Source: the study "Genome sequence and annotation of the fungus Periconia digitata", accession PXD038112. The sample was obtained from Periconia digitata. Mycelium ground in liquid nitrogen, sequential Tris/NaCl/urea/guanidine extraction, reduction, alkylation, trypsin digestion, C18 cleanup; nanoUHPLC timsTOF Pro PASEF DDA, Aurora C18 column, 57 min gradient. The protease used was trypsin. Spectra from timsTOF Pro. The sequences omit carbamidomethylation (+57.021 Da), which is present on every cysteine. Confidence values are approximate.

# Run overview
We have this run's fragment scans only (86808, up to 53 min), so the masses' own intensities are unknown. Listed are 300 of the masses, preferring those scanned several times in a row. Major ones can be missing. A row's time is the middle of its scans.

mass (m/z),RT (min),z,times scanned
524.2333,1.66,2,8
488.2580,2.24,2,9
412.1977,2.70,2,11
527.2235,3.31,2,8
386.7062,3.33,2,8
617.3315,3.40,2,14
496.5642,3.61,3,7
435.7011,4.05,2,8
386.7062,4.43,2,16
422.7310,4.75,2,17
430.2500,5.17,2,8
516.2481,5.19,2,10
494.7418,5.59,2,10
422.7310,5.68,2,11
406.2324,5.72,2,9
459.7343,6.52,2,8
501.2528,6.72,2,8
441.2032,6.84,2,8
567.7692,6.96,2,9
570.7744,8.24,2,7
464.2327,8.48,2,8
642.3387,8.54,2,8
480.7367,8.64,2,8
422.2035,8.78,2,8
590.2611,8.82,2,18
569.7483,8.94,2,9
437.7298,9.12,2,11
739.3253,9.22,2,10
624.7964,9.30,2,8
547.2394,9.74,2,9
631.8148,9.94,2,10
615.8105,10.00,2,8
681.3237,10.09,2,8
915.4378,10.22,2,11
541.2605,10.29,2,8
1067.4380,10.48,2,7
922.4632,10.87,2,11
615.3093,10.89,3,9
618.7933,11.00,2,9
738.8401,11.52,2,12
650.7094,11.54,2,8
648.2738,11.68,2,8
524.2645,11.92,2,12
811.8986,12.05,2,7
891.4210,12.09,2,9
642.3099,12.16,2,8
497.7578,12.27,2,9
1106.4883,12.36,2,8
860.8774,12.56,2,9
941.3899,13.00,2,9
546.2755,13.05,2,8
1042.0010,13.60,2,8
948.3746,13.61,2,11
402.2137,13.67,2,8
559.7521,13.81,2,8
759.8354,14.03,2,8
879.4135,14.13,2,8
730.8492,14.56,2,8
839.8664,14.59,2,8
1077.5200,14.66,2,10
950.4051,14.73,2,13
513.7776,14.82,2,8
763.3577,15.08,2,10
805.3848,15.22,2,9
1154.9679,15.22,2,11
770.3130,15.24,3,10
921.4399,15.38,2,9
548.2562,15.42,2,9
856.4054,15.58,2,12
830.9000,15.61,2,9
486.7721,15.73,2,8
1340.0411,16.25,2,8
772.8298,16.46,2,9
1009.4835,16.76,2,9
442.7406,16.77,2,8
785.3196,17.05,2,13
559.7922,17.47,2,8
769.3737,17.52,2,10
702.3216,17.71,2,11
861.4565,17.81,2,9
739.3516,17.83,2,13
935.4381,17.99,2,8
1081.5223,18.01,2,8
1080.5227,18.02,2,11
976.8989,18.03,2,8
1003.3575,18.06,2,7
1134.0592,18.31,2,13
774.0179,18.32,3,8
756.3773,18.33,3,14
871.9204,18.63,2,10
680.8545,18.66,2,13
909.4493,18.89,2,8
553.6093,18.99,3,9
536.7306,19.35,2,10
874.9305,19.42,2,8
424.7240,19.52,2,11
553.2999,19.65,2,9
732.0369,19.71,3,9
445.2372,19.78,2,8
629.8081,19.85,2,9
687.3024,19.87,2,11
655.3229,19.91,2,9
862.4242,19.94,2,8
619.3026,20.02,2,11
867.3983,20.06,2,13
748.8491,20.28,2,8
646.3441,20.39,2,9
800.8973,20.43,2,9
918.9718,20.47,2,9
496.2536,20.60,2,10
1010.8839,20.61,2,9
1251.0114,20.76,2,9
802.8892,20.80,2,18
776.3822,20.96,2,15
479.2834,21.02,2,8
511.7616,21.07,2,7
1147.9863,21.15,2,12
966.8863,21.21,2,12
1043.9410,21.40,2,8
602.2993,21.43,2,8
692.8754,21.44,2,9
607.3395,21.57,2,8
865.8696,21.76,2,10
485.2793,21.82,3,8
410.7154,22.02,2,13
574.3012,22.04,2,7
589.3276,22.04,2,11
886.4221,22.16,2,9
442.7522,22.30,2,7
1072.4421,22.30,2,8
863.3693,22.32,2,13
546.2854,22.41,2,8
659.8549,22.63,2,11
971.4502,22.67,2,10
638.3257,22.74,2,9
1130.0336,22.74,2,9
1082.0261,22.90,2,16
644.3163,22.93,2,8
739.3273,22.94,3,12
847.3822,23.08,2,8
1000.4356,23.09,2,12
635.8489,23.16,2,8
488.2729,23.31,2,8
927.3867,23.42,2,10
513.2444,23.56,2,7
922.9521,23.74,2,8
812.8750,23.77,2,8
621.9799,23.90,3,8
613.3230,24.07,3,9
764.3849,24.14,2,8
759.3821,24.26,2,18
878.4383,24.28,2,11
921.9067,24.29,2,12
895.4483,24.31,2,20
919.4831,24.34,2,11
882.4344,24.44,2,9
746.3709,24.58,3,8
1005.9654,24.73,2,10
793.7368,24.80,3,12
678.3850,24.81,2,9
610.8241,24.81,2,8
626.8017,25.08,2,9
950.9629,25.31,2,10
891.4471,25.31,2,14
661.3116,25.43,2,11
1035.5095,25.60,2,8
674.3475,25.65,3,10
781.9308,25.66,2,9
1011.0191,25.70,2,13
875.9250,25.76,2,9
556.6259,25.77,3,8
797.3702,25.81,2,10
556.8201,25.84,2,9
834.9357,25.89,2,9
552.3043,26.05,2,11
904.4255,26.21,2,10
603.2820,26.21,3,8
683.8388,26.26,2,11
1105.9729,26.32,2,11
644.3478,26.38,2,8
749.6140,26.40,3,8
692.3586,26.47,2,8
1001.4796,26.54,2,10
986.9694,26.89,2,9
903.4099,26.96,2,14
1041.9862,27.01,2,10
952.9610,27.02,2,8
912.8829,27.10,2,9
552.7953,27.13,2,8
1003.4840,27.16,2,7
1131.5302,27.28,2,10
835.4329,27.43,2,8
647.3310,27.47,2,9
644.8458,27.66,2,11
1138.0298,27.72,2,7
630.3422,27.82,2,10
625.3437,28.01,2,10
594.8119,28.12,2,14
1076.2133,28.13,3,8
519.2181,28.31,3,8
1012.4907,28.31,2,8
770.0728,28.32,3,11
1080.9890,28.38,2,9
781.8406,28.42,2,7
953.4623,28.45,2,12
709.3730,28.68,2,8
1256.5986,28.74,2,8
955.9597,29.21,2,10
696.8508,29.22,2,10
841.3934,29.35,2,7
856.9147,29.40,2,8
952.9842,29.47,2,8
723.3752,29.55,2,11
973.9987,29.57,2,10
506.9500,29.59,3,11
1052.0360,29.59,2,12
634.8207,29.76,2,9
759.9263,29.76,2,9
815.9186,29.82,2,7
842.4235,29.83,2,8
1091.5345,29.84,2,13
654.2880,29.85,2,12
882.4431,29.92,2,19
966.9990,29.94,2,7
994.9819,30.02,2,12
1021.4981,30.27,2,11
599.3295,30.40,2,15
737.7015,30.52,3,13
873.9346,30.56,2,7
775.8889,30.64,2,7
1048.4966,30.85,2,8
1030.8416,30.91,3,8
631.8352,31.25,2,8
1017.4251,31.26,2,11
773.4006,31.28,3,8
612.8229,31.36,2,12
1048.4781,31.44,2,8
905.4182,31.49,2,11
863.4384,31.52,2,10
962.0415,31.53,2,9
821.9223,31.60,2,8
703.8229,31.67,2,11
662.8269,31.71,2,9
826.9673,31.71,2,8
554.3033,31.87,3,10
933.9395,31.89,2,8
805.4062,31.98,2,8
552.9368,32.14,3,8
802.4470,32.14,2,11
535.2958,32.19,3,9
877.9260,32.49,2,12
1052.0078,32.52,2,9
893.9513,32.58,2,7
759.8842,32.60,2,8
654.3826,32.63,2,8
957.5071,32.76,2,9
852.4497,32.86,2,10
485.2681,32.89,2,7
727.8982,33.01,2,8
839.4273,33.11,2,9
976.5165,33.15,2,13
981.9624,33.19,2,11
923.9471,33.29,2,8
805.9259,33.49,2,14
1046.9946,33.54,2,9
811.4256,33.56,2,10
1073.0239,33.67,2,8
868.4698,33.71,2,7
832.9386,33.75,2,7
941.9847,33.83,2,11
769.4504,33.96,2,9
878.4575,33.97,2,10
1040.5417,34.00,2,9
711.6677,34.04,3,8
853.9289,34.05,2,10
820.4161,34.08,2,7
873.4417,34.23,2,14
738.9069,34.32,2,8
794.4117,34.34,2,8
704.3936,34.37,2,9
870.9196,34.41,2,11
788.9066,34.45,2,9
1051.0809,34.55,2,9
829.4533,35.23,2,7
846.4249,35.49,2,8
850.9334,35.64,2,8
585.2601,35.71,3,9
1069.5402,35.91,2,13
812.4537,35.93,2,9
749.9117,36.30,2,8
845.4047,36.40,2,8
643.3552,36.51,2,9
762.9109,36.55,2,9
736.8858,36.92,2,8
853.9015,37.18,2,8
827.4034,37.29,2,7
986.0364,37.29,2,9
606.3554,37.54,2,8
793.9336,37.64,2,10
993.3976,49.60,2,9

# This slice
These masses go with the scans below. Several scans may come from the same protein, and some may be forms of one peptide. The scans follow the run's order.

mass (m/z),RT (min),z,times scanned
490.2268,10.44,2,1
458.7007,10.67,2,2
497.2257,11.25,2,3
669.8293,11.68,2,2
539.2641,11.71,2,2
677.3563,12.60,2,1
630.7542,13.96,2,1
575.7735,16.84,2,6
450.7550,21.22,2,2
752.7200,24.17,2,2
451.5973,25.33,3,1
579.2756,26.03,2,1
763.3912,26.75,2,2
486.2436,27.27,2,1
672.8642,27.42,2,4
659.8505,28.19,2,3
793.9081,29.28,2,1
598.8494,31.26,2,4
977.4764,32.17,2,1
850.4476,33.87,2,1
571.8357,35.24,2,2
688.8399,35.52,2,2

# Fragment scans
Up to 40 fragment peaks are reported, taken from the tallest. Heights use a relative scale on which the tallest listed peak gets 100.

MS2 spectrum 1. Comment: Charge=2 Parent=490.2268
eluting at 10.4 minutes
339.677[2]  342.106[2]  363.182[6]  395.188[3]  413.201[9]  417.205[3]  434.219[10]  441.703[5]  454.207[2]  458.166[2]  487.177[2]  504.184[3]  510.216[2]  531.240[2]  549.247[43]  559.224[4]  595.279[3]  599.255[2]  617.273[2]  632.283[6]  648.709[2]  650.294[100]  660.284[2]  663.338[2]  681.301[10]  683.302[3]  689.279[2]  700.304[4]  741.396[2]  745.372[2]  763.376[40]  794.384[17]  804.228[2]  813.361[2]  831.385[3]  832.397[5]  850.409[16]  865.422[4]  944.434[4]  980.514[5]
Annotated peaks:
y6: 650.29
y5: 549.25
y7: 763.38
y8: 850.41
y4: 434.22
b4-H2O: 413.20
y6-H2O: 632.28
y3: 363.18
y8-H2O: 832.40
b7-H2O: 700.30
b6: 617.27
y7-H2O: 745.37
y5-H2O: 531.24
First choice: ESITDATDK
Match confidence: very high
Also possible: n/a
From: Uncharacterized protein (PDIGIT_LOCUS11894, A0A9W4UML8)

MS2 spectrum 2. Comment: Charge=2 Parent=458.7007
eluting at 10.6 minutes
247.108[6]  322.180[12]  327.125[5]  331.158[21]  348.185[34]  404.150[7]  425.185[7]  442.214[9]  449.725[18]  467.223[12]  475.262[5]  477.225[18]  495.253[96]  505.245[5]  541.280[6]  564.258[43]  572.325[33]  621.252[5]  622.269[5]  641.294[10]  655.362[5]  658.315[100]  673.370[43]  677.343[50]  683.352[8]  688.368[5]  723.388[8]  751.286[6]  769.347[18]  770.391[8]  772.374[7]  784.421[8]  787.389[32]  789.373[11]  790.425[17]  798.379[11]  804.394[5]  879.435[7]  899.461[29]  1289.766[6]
Annotated peaks:
y5: 658.32
y4: 495.25
y3: 348.19
y3-NH3: 331.16
y6-H2O: 769.35
y5-NH3: 641.29
b3-H2O: 404.15
int YFN: 425.19
First choice: EEYFNSK
Match confidence: high
Also possible: n/a
From: DUF1761-domain-containing protein (PDIGIT_LOCUS11312, A0A9W4UNN8)

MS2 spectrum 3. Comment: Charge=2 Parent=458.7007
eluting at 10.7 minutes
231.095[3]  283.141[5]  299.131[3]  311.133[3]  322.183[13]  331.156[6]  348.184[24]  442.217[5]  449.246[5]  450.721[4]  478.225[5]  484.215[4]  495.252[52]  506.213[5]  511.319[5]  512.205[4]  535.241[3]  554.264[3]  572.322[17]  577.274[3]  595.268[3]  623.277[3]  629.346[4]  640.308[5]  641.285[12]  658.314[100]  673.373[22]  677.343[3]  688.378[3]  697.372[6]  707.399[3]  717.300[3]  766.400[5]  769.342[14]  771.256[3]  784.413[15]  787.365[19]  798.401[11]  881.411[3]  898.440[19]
Same precursor as scan 2 and at about the same time. The peaks in common include scan 2's y3, y4 and y5.
Annotated peaks:
y5: 658.31
y4: 495.25
y3: 348.18
y6: 787.37
y6-H2O: 769.34
y5-NH3: 641.29
y3-NH3: 331.16
y5-H2O: 640.31
y4-NH3: 478.23
a2: 231.10
First choice: EEYFNSK
Match confidence: very high
Also possible: n/a
From: DUF1761-domain-containing protein (PDIGIT_LOCUS11312, A0A9W4UNN8)

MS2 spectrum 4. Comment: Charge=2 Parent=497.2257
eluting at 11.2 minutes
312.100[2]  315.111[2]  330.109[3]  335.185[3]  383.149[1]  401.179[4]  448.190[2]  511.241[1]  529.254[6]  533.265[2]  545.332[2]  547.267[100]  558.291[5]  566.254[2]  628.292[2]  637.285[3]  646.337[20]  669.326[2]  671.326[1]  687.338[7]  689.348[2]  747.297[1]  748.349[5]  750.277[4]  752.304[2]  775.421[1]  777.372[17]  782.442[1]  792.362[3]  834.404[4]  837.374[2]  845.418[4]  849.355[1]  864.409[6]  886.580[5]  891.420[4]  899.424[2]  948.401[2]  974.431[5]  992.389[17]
Annotated peaks:
y5: 547.27
y6: 646.34
y7: 777.37
y8: 864.41
y5-H2O: 529.25
b3-H2O: 330.11
First choice: ESMVPDSTK
Match confidence: very high
Also possible: n/a
From: Uncharacterized protein (PDIGIT_LOCUS11894, A0A9W4UML8)

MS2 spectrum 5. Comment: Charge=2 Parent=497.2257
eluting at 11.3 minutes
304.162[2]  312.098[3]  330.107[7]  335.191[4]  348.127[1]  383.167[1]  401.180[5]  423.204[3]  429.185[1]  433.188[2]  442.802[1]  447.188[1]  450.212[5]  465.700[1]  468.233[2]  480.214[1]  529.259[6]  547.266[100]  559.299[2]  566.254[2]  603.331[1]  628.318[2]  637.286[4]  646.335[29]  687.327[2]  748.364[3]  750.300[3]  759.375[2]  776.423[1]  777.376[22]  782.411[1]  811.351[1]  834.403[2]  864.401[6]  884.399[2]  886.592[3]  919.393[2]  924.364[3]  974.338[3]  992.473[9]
Same precursor as scan 4 and at about the same time. Shared peaks include that scan's y5, y6, y7 and y8.
Annotated peaks:
y5: 547.27
y6: 646.34
y7: 777.38
b3-H2O: 330.11
y8: 864.40
y5-H2O: 529.26
y4: 450.21
y3: 335.19
y6-H2O: 628.32
y4-NH3: 433.19
y7-H2O: 759.38
b3: 348.13
b4-H2O: 429.19
b4: 447.19
First choice: ESMVPDSTK
Match confidence: very high
Also possible: n/a
From: Uncharacterized protein (PDIGIT_LOCUS11894, A0A9W4UML8)

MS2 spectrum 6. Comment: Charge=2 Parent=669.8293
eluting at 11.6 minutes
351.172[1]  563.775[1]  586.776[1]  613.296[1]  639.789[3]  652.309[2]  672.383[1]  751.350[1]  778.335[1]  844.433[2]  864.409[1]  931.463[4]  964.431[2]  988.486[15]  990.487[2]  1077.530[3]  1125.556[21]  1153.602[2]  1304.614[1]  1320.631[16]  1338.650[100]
Annotated peaks:
parent: 1338.65
y11: 1125.56
y10: 988.49
y9: 931.46
b11: 1077.53
b10: 964.43
y8: 844.43
b3: 351.17
b8: 778.34
First choice: NVHGSGPESVLDK
Match confidence: very high
Also possible: n/a
From: Uncharacterized protein (PDIGIT_LOCUS11894, A0A9W4UML8)

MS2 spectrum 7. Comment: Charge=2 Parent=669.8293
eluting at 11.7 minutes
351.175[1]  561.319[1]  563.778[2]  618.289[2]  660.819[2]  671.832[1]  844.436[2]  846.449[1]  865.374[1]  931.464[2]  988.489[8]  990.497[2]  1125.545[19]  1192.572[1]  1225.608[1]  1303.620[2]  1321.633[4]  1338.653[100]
The same precursor as scan 6 and at about the same time. The peaks in common include scan 6's b3, y8, y9, y10 and y11.
Annotated peaks:
parent: 1338.65
y11: 1125.55
y10: 988.49
y8: 844.44
y9: 931.46
b9: 865.37
b3: 351.18
y5: 561.32
First choice: NVHGSGPESVLDK
Match confidence: very high
Also possible: n/a
From: Uncharacterized protein (PDIGIT_LOCUS11894, A0A9W4UML8)

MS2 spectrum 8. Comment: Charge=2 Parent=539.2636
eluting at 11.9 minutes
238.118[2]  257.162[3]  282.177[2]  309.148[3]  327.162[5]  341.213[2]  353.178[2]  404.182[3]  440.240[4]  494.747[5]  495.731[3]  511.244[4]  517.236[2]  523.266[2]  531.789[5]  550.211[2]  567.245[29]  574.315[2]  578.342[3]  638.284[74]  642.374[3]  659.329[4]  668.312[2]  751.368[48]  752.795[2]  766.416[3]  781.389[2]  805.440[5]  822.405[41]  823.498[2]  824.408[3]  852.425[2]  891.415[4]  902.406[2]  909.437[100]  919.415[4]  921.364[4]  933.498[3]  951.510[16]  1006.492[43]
Annotated peaks:
y8: 909.44
y5: 638.28
y6: 751.37
y9: 1006.49
y7: 822.41
y4: 567.25
y9-H2O^2: 494.75
b4: 327.16
b5: 440.24
y8-H2O: 891.42
y3: 404.18
b4-H2O: 309.15
b3-H2O: 238.12
y4-NH3: 550.21
First choice: APSAIAYNDR
Match confidence: very high
Also possible: n/a
From: NADH:flavin oxidoreductase/NADH oxidase N-terminal domain-containing protein (PDIGIT_LOCUS5106, A0A9W4XHQ8)

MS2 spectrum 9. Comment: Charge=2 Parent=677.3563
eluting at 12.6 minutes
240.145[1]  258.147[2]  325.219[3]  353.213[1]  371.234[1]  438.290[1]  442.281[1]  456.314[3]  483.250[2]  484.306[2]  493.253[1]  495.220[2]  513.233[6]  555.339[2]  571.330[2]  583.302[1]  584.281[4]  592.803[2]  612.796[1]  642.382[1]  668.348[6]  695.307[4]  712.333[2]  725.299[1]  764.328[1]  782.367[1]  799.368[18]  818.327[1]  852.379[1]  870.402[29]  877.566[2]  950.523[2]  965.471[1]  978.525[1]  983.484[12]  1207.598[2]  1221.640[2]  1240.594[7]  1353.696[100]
Annotated peaks:
parent: 1353.70
y8: 870.40
y7: 799.37
y9: 983.48
y4: 513.23
parent-H2O^2: 668.35
y6-NH3: 695.31
y5: 584.28
a5: 456.31
b6: 555.34
b12: 1207.60
y6: 712.33
b5: 484.31
y4-H2O: 495.22
b3: 258.15
y9-H2O^2: 483.25
b7: 642.38
y9-H2O: 965.47
y11-H2O^2: 583.30
b4: 371.23
y8-H2O: 852.38
b10: 978.53
b4-H2O: 353.21
First choice: LGSLLASQAHNDK
Match confidence: very high
Also possible: n/a
From: Uncharacterized protein (PDIGIT_LOCUS14184, A0A9W4URH7)

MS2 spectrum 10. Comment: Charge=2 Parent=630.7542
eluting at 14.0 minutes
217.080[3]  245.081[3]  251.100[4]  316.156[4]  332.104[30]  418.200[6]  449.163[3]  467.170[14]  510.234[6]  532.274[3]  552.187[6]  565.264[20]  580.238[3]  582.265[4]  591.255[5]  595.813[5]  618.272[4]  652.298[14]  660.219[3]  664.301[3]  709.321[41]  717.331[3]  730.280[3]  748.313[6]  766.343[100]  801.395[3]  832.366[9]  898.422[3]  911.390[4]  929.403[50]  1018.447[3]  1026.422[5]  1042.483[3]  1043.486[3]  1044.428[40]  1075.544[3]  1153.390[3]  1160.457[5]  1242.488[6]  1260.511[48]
Annotated peaks:
y7: 766.34
y8: 929.40
y6: 709.32
y9: 1044.43
b3: 332.10
y4: 565.26
y5: 652.30
b5: 552.19
y3: 418.20
y9-H2O: 1026.42
y8-H2O: 911.39
b2: 217.08
y10^2: 580.24
First choice: TDDYGGSFENR
Match confidence: very high
Also possible: n/a
From: NADH:flavin oxidoreductase/NADH oxidase N-terminal domain-containing protein (PDIGIT_LOCUS5106, A0A9W4XHQ8)

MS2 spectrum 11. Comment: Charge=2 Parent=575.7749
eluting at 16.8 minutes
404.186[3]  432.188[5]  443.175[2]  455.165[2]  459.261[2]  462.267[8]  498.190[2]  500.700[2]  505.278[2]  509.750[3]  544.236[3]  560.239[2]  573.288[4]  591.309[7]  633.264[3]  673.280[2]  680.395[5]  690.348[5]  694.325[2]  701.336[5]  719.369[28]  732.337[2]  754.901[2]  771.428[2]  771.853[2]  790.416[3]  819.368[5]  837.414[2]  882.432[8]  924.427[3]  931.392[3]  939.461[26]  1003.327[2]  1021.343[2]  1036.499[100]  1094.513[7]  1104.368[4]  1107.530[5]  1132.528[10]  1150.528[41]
Annotated peaks:
y9: 1036.50
y6: 719.37
y8: 939.46
y4: 462.27
y7: 882.43
y5: 591.31
b5: 432.19
y9-H2O^2: 509.75
b6: 560.24
First choice: GGPGYQEPFAK
Match confidence: very high
Also possible: n/a
From: NADH:flavin oxidoreductase/NADH oxidase N-terminal domain-containing protein (PDIGIT_LOCUS5106, A0A9W4XHQ8)

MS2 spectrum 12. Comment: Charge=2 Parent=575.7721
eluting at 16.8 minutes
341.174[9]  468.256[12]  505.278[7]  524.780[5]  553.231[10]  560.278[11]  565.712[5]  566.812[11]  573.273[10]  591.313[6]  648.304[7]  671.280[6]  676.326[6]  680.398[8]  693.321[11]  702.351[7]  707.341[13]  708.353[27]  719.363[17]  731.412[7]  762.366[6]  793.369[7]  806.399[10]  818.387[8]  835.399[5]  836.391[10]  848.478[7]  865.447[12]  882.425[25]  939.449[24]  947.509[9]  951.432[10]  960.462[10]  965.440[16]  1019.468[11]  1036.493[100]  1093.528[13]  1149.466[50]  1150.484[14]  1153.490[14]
Same precursor as scan 11 and at about the same time. Shared peaks include scan 11's y5, y6, y7, y8 and y9.
Annotated peaks:
y9: 1036.49
y7: 882.43
y8: 939.45
y6: 719.36
y10: 1093.53
y9-NH3: 1019.47
y6-NH3: 702.35
b7-H2O: 671.28
y5: 591.31
First choice: GGPGYQEPFAK
Match confidence: very high
Also possible: n/a
From: NADH:flavin oxidoreductase/NADH oxidase N-terminal domain-containing protein (PDIGIT_LOCUS5106, A0A9W4XHQ8)

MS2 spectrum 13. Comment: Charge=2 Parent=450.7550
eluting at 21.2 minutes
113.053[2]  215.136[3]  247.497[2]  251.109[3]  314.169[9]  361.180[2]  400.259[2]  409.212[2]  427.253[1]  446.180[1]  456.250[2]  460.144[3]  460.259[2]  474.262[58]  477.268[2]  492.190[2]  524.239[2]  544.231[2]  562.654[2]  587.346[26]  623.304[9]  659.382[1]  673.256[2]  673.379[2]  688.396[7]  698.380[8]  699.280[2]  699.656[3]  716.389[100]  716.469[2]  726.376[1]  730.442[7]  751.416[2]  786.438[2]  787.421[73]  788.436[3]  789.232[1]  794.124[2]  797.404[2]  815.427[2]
Annotated peaks:
y6: 716.39
y7: 787.42
y4: 474.26
y5: 587.35
b3: 314.17
y6-H2O: 698.38
y3: 361.18
y4-H2O: 456.25
b4: 427.25
First choice: LAEILADR
Match confidence: very high
Also possible: n/a
From: NADH:flavin oxidoreductase/NADH oxidase N-terminal domain-containing protein (PDIGIT_LOCUS5106, A0A9W4XHQ8)

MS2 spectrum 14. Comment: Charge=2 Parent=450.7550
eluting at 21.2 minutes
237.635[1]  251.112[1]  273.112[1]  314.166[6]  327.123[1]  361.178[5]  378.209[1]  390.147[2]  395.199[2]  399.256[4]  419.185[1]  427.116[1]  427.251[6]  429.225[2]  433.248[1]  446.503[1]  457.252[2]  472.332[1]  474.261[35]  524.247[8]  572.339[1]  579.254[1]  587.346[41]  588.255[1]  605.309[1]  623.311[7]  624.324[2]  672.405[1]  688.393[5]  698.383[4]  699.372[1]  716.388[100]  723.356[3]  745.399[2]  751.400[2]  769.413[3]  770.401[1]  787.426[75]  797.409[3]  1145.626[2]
The same precursor as scan 13 and at about the same time. Shared peaks include that scan's b3, b4, y3, y4, y5, y6 and y7.
Annotated peaks:
y6: 716.39
y7: 787.43
y5: 587.35
y4: 474.26
b4: 427.25
b3: 314.17
y3: 361.18
y6-H2O: 698.38
a4: 399.26
y7-H2O: 769.41
y4^2: 237.64
y7-NH3: 770.40
y2-NH3: 273.11
First choice: LAEILADR
Match confidence: very high
Also possible: n/a
From: NADH:flavin oxidoreductase/NADH oxidase N-terminal domain-containing protein (PDIGIT_LOCUS5106, A0A9W4XHQ8)

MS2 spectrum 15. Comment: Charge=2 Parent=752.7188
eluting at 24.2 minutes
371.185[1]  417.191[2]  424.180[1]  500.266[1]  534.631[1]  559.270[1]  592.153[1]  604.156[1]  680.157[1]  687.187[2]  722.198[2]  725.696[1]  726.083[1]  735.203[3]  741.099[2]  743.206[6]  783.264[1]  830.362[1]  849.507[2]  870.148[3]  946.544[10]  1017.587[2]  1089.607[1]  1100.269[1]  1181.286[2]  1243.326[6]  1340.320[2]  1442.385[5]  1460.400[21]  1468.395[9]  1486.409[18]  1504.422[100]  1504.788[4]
Annotated peaks: none made
First choice: none found

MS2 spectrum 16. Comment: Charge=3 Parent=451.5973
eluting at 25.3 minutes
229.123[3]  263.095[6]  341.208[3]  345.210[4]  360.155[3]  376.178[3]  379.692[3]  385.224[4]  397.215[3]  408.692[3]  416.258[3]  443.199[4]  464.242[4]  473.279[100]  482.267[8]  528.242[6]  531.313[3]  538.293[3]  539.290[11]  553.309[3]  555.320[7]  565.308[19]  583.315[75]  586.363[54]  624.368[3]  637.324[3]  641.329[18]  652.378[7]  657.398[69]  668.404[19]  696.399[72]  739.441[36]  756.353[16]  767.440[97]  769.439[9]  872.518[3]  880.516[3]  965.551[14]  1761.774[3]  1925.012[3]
Annotated peaks:
y5: 473.28
b7: 767.44
b5: 583.32
b6: 696.40
y7: 657.40
y6: 586.36
a7: 739.44
b5-H2O: 565.31
a6: 668.40
b4: 482.27
a5: 555.32
b8: 880.52
y4: 416.26
First choice: RPLDTIAIGAVAR
Match confidence: very high
Also possible: n/a
From: DUF1761-domain-containing protein (PDIGIT_LOCUS11312, A0A9W4UNN8)

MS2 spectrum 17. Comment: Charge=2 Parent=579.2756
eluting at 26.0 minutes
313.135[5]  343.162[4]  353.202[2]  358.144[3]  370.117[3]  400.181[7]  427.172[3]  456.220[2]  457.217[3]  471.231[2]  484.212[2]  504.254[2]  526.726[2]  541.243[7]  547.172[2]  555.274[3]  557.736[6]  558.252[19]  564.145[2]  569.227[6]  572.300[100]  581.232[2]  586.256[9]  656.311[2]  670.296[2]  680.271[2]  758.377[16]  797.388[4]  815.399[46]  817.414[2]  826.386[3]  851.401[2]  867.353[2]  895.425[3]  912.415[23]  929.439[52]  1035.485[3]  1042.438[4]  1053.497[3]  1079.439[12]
Annotated peaks:
y5: 572.30
y8: 929.44
y7: 815.40
y8-NH3: 912.42
y6: 758.38
b5: 586.26
b4: 400.18
b5-NH3: 569.23
b3: 343.16
y7-H2O: 797.39
y5-NH3: 555.27
int LNGW: 471.23
y8-H2O^2: 456.22
First choice: DLNGWPDNVK
Match confidence: high
Also possible: n/a
From: NADH:flavin oxidoreductase/NADH oxidase N-terminal domain-containing protein (PDIGIT_LOCUS5106, A0A9W4XHQ8)

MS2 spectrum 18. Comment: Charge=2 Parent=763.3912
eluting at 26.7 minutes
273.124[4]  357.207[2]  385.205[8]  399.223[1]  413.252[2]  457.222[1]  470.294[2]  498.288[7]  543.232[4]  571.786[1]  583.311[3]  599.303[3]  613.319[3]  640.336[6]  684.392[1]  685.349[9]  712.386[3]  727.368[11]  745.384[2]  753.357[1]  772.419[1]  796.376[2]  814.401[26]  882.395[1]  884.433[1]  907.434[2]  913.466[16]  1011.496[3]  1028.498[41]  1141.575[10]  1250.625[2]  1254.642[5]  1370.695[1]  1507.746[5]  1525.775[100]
Annotated peaks:
parent: 1525.78
y10: 1028.50
y8: 814.40
y9: 913.47
y7: 727.37
y11: 1141.58
y13^2: 685.35
b4: 385.21
b5: 498.29
y6: 640.34
y5: 583.31
b6: 613.32
b7: 712.39
a5: 470.29
b13: 1250.63
a7: 684.39
int DLID: 457.22
First choice: GVDLIDVSSGGLHEK
Match confidence: very high
Also possible: n/a
From: NADH:flavin oxidoreductase/NADH oxidase N-terminal domain-containing protein (PDIGIT_LOCUS5106, A0A9W4XHQ8)

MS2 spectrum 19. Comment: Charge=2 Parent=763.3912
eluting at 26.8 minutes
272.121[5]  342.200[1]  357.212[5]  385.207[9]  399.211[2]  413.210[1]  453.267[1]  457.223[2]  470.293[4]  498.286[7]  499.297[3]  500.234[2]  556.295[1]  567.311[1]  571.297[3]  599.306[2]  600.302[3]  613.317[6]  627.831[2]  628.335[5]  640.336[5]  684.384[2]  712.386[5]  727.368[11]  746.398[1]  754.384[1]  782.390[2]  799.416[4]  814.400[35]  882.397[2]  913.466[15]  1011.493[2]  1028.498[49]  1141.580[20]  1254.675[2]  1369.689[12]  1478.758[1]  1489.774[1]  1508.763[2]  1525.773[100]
Same precursor as scan 18 and at about the same time. The peaks in common include that scan's b6, b7, y6, y7, y8, y9, y10 and y11.
Annotated peaks:
parent: 1525.77
y10: 1028.50
y8: 814.40
y11: 1141.58
y9: 913.47
y13: 1369.69
y7: 727.37
b4: 385.21
b5: 498.29
b6: 613.32
b3: 272.12
b7: 712.39
y6: 640.34
a4: 357.21
b8: 799.42
a5: 470.29
y11^2: 571.30
y12: 1254.68
y12^2: 627.83
y3: 413.21
int DLI: 342.20
parent-H2O^2: 754.38
First choice: GVDLIDVSSGGLHEK
Match confidence: very high
Also possible: n/a
From: NADH:flavin oxidoreductase/NADH oxidase N-terminal domain-containing protein (PDIGIT_LOCUS5106, A0A9W4XHQ8)

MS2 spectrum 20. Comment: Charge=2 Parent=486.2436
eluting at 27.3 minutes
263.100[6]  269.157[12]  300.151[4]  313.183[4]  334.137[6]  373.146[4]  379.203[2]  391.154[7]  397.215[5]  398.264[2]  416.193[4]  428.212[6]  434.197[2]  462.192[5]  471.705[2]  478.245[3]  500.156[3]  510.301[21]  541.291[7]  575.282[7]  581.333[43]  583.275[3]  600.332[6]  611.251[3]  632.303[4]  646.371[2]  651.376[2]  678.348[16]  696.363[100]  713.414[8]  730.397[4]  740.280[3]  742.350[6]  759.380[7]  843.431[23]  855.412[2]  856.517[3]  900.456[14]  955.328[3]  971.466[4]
Annotated peaks:
y6: 696.36
y5: 581.33
y7: 843.43
y4: 510.30
y6-H2O: 678.35
y8: 900.46
y2: 269.16
b4: 391.15
b6: 575.28
int FDA: 334.14
int DAIQ: 428.21
int FD: 263.10
y3: 397.22
b5: 462.19
int AIQ: 313.18
int DAI: 300.15
b4-H2O: 373.15
a5: 434.20
y3-H2O: 379.20
First choice: AGFDAIQIH
Match confidence: very high
Also possible: n/a
From: NADH:flavin oxidoreductase/NADH oxidase N-terminal domain-containing protein (PDIGIT_LOCUS5106, A0A9W4XHQ8)

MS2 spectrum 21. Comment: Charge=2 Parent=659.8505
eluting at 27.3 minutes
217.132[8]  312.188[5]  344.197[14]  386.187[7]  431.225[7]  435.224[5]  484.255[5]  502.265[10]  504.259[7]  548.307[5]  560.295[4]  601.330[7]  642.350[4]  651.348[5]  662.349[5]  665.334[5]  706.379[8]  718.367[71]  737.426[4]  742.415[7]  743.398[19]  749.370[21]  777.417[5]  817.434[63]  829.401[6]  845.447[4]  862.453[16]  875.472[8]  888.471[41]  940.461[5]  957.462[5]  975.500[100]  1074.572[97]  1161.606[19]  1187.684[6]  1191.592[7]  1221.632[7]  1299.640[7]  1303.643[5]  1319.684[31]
Annotated peaks:
y10: 975.50
y11: 1074.57
y7: 718.37
y8: 817.43
y9: 888.47
b3: 344.20
b5: 502.27
a2: 217.13
b6: 601.33
b4: 431.23
b5-H2O: 484.26
First choice: MLVSAVGNITEGK
Match confidence: very high
Also possible: n/a
From: NADH:flavin oxidoreductase/NADH oxidase N-terminal domain-containing protein (PDIGIT_LOCUS5106, A0A9W4XHQ8)

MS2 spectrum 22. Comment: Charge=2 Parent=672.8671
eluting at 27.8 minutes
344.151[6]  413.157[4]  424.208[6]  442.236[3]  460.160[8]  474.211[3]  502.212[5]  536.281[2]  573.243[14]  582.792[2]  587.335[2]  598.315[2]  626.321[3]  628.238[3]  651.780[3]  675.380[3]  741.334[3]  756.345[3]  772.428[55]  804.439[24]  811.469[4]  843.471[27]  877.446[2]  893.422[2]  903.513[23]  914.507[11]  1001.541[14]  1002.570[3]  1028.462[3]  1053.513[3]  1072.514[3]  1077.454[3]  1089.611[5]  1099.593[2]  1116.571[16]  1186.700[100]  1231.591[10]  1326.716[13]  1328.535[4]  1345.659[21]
Annotated peaks:
y7: 804.44
y8: 903.51
y10: 1089.61
y9: 1002.57
b5: 442.24
First choice: SAPSVVSQVLTEK
Match confidence: moderate
Also possible: n/a
From: DUF1761-domain-containing protein (PDIGIT_LOCUS11312, A0A9W4UNN8), if the peptide is right

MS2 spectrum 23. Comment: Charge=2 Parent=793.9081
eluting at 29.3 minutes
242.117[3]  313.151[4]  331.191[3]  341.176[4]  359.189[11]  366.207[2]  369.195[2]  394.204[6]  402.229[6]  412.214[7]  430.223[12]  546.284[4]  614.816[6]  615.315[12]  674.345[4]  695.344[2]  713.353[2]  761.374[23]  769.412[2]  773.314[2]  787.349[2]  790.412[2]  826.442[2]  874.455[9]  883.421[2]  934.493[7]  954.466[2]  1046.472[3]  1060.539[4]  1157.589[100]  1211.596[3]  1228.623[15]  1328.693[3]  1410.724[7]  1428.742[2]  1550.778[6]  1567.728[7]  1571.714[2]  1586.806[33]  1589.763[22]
Annotated peaks:
y11: 1157.59
parent: 1586.81
y8: 761.37
y12: 1228.62
b5: 430.22
b4: 359.19
y9: 874.46
y14-H2O: 1410.72
b5-H2O: 412.21
y12^2: 614.82
a5: 402.23
b4-H2O: 341.18
y7: 674.35
y6: 546.28
y10: 1060.54
y12-NH3: 1211.60
y14: 1428.74
b7: 713.35
b7-H2O: 695.34
b8: 826.44
First choice: ASTVAPWLSQGDVAGK
Match confidence: very high
Also possible: n/a
From: NADH:flavin oxidoreductase/NADH oxidase N-terminal domain-containing protein (PDIGIT_LOCUS5106, A0A9W4XHQ8)

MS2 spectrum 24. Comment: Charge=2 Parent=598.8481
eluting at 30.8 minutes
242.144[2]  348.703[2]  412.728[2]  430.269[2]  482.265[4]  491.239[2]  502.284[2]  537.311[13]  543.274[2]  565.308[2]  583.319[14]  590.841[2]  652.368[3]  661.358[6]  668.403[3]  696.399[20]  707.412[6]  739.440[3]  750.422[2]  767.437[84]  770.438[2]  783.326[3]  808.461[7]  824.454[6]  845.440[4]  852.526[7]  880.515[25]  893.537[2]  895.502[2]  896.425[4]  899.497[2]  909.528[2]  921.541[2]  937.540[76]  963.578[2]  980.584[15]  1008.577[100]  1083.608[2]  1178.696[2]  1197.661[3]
Compared with scan 16, the neutral mass is about 156.09 Da lighter. Shared peaks include scan 16's b4, b5, b6, b7 and b8. Shifted by that mass: that scan's y6 to 430.27 (y5 here).
Annotated peaks:
b10: 1008.58
b7: 767.44
b9: 937.54
b8: 880.52
b6: 696.40
a10: 980.58
b5: 583.32
a8: 852.53
b4: 482.27
a7: 739.44
a6: 668.40
b5-H2O: 565.31
b6^2: 348.70
y5: 430.27
First choice: RPLDTIAIGAVA
Match confidence: very high
Also possible: n/a
From: DUF1761-domain-containing protein (PDIGIT_LOCUS11312, A0A9W4UNN8)

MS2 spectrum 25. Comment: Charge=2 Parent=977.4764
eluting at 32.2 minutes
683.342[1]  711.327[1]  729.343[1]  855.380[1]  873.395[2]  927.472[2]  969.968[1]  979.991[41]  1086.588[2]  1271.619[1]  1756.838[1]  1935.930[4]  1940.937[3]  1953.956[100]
Annotated peaks:
parent: 1953.96
y10: 1271.62
b7: 683.34
First choice: TPQDAGIWQDSQIEPLR
Match confidence: low
Also possible: n/a
From: NADH:flavin oxidoreductase/NADH oxidase N-terminal domain-containing protein (PDIGIT_LOCUS5106, A0A9W4XHQ8), if the peptide is right

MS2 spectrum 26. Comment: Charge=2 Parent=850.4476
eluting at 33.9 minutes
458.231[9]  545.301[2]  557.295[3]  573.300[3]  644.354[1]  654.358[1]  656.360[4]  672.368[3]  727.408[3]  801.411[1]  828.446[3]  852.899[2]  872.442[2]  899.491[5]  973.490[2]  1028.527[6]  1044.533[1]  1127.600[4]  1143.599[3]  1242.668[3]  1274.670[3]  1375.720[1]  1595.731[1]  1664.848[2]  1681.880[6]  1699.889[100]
Annotated peaks:
parent: 1699.89
y4: 458.23
y10: 1028.53
y9: 899.49
y11: 1127.60
y6: 656.36
b12: 1143.60
b7: 672.37
y7: 727.41
b13: 1242.67
y12: 1274.67
y5: 557.30
y8: 828.45
b6: 573.30
b10: 973.49
b9: 872.44
y13: 1375.72
b11: 1044.53
b8: 801.41
b7-H2O: 654.36
First choice: GPGLTFVEATAVVPEGR
Match confidence: very high
Also possible: n/a
From: NADH:flavin oxidoreductase/NADH oxidase N-terminal domain-containing protein (PDIGIT_LOCUS5106, A0A9W4XHQ8)

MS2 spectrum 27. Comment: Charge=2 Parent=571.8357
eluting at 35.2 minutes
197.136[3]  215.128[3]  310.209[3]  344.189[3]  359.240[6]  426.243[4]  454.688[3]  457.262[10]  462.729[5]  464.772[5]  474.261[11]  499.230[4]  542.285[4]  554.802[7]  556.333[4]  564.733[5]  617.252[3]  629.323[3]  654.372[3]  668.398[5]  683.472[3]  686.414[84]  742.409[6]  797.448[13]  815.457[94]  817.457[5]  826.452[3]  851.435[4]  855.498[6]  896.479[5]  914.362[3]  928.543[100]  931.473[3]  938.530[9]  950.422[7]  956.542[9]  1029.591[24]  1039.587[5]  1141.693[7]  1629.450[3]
Annotated peaks:
y8: 928.54
y7: 815.46
y6: 686.41
y9: 1029.59
y7-H2O: 797.45
y4: 474.26
b4: 457.26
y3: 359.24
y8^2: 464.77
y6-H2O: 668.40
b3-H2O: 310.21
First choice: LTLEIVDIAR
Match confidence: very high
Also possible: n/a
From: NADH:flavin oxidoreductase/NADH oxidase N-terminal domain-containing protein (PDIGIT_LOCUS5106, A0A9W4XHQ8)

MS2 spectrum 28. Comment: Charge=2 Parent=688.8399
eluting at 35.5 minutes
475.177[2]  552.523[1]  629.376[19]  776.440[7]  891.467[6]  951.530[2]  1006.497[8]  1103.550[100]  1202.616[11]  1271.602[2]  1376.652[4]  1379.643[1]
Annotated peaks:
y9: 1103.55
y5: 629.38
y10: 1202.62
y8: 1006.50
y6: 776.44
y7: 891.47
int PDDF: 475.18
First choice: SSVPDDFPIMLR
Match confidence: very high
Also possible: n/a
From: NADH:flavin oxidoreductase/NADH oxidase N-terminal domain-containing protein (PDIGIT_LOCUS5106, A0A9W4XHQ8)

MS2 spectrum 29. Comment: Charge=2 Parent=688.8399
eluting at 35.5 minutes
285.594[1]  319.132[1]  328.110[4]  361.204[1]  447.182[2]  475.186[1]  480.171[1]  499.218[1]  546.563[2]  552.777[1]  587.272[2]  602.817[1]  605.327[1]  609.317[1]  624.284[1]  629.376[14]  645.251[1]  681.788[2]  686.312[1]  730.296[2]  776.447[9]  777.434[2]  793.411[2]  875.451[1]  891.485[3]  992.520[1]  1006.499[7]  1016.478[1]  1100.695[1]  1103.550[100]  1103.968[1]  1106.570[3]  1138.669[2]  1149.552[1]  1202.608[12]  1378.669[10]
Same precursor as scan 28 and at about the same time. Shared peaks include that scan's y5, y6, y7, y8, y9 and y10.
Annotated peaks:
y9: 1103.55
y5: 629.38
y10: 1202.61
y6: 776.45
y8: 1006.50
int PDD: 328.11
y7: 891.49
b7-H2O: 730.30
First choice: SSVPDDFPIMLR
Match confidence: very high
Also possible: n/a
From: NADH:flavin oxidoreductase/NADH oxidase N-terminal domain-containing protein (PDIGIT_LOCUS5106, A0A9W4XHQ8)

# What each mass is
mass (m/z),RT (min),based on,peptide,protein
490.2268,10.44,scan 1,ESITDATDK,Uncharacterized protein (A0A9W4UML8)
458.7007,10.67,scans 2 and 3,EEYFNSK,DUF1761-domain-containing protein (A0A9W4UNN8)
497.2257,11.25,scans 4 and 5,ESMVPDSTK,Uncharacterized protein (A0A9W4UML8)
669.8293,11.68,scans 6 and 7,NVHGSGPESVLDK,Uncharacterized protein (A0A9W4UML8)
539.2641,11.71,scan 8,APSAIAYNDR,NADH:flavin oxidoreductase/NADH oxidase N-terminal domain-containing protein (A0A9W4XHQ8)
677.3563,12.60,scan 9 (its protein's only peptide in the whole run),LGSLLASQAHNDK,Uncharacterized protein (A0A9W4URH7) (rests on one peptide)
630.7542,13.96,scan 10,TDDYGGSFENR,NADH:flavin oxidoreductase/NADH oxidase N-terminal domain-containing protein (A0A9W4XHQ8)
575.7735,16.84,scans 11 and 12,GGPGYQEPFAK,NADH:flavin oxidoreductase/NADH oxidase N-terminal domain-containing protein (A0A9W4XHQ8)
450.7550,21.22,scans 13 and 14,LAEILADR,NADH:flavin oxidoreductase/NADH oxidase N-terminal domain-containing protein (A0A9W4XHQ8)
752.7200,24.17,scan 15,no label,-
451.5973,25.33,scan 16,RPLDTIAIGAVAR,DUF1761-domain-containing protein (A0A9W4UNN8)
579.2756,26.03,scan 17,DLNGWPDNVK,NADH:flavin oxidoreductase/NADH oxidase N-terminal domain-containing protein (A0A9W4XHQ8)
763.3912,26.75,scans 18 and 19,GVDLIDVSSGGLHEK,NADH:flavin oxidoreductase/NADH oxidase N-terminal domain-containing protein (A0A9W4XHQ8)
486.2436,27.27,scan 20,AGFDAIQIH,NADH:flavin oxidoreductase/NADH oxidase N-terminal domain-containing protein (A0A9W4XHQ8)
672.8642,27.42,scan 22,SAPSVVSQVLTEK (uncertain),"DUF1761-domain-containing protein (A0A9W4UNN8), if the peptide is right"
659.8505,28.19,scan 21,MLVSAVGNITEGK,NADH:flavin oxidoreductase/NADH oxidase N-terminal domain-containing protein (A0A9W4XHQ8)
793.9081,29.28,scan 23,ASTVAPWLSQGDVAGK,NADH:flavin oxidoreductase/NADH oxidase N-terminal domain-containing protein (A0A9W4XHQ8)
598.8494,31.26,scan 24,RPLDTIAIGAVA,DUF1761-domain-containing protein (A0A9W4UNN8)
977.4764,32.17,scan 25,TPQDAGIWQDSQIEPLR (only a guess),"NADH:flavin oxidoreductase/NADH oxidase N-terminal domain-containing protein (A0A9W4XHQ8), if the peptide is right"
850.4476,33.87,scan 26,GPGLTFVEATAVVPEGR,NADH:flavin oxidoreductase/NADH oxidase N-terminal domain-containing protein (A0A9W4XHQ8)
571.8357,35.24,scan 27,LTLEIVDIAR,NADH:flavin oxidoreductase/NADH oxidase N-terminal domain-containing protein (A0A9W4XHQ8)
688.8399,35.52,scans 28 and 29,SSVPDDFPIMLR,NADH:flavin oxidoreductase/NADH oxidase N-terminal domain-containing protein (A0A9W4XHQ8)

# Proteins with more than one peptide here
- Scans 1, 4, 5, 6 and 7: 3 peptides of Uncharacterized protein (PDIGIT_LOCUS11894, A0A9W4UML8). These scans cover residues 111-119, 127-135 and 163-175 of its 185 residues.
- Scans 2, 3, 16 and 24: 3 peptides of DUF1761-domain-containing protein (PDIGIT_LOCUS11312, A0A9W4UNN8). These scans cover residues 48-54 and 117-129 of its 151 residues. Scan 22 may belong here too.
- Scans 8, 10, 11, 12, 13, 14, 17, 18, 19, 20, 21, 23, 26, 27, 28 and 29: 12 peptides of NADH:flavin oxidoreductase/NADH oxidase N-terminal domain-containing protein (PDIGIT_LOCUS5106, A0A9W4XHQ8). These scans cover residues 101-117, 159-194, 223-231, 250-260, 263-284, 307-329, 334-344 and 354-366 of its 420 residues. Scan 25 may belong here too.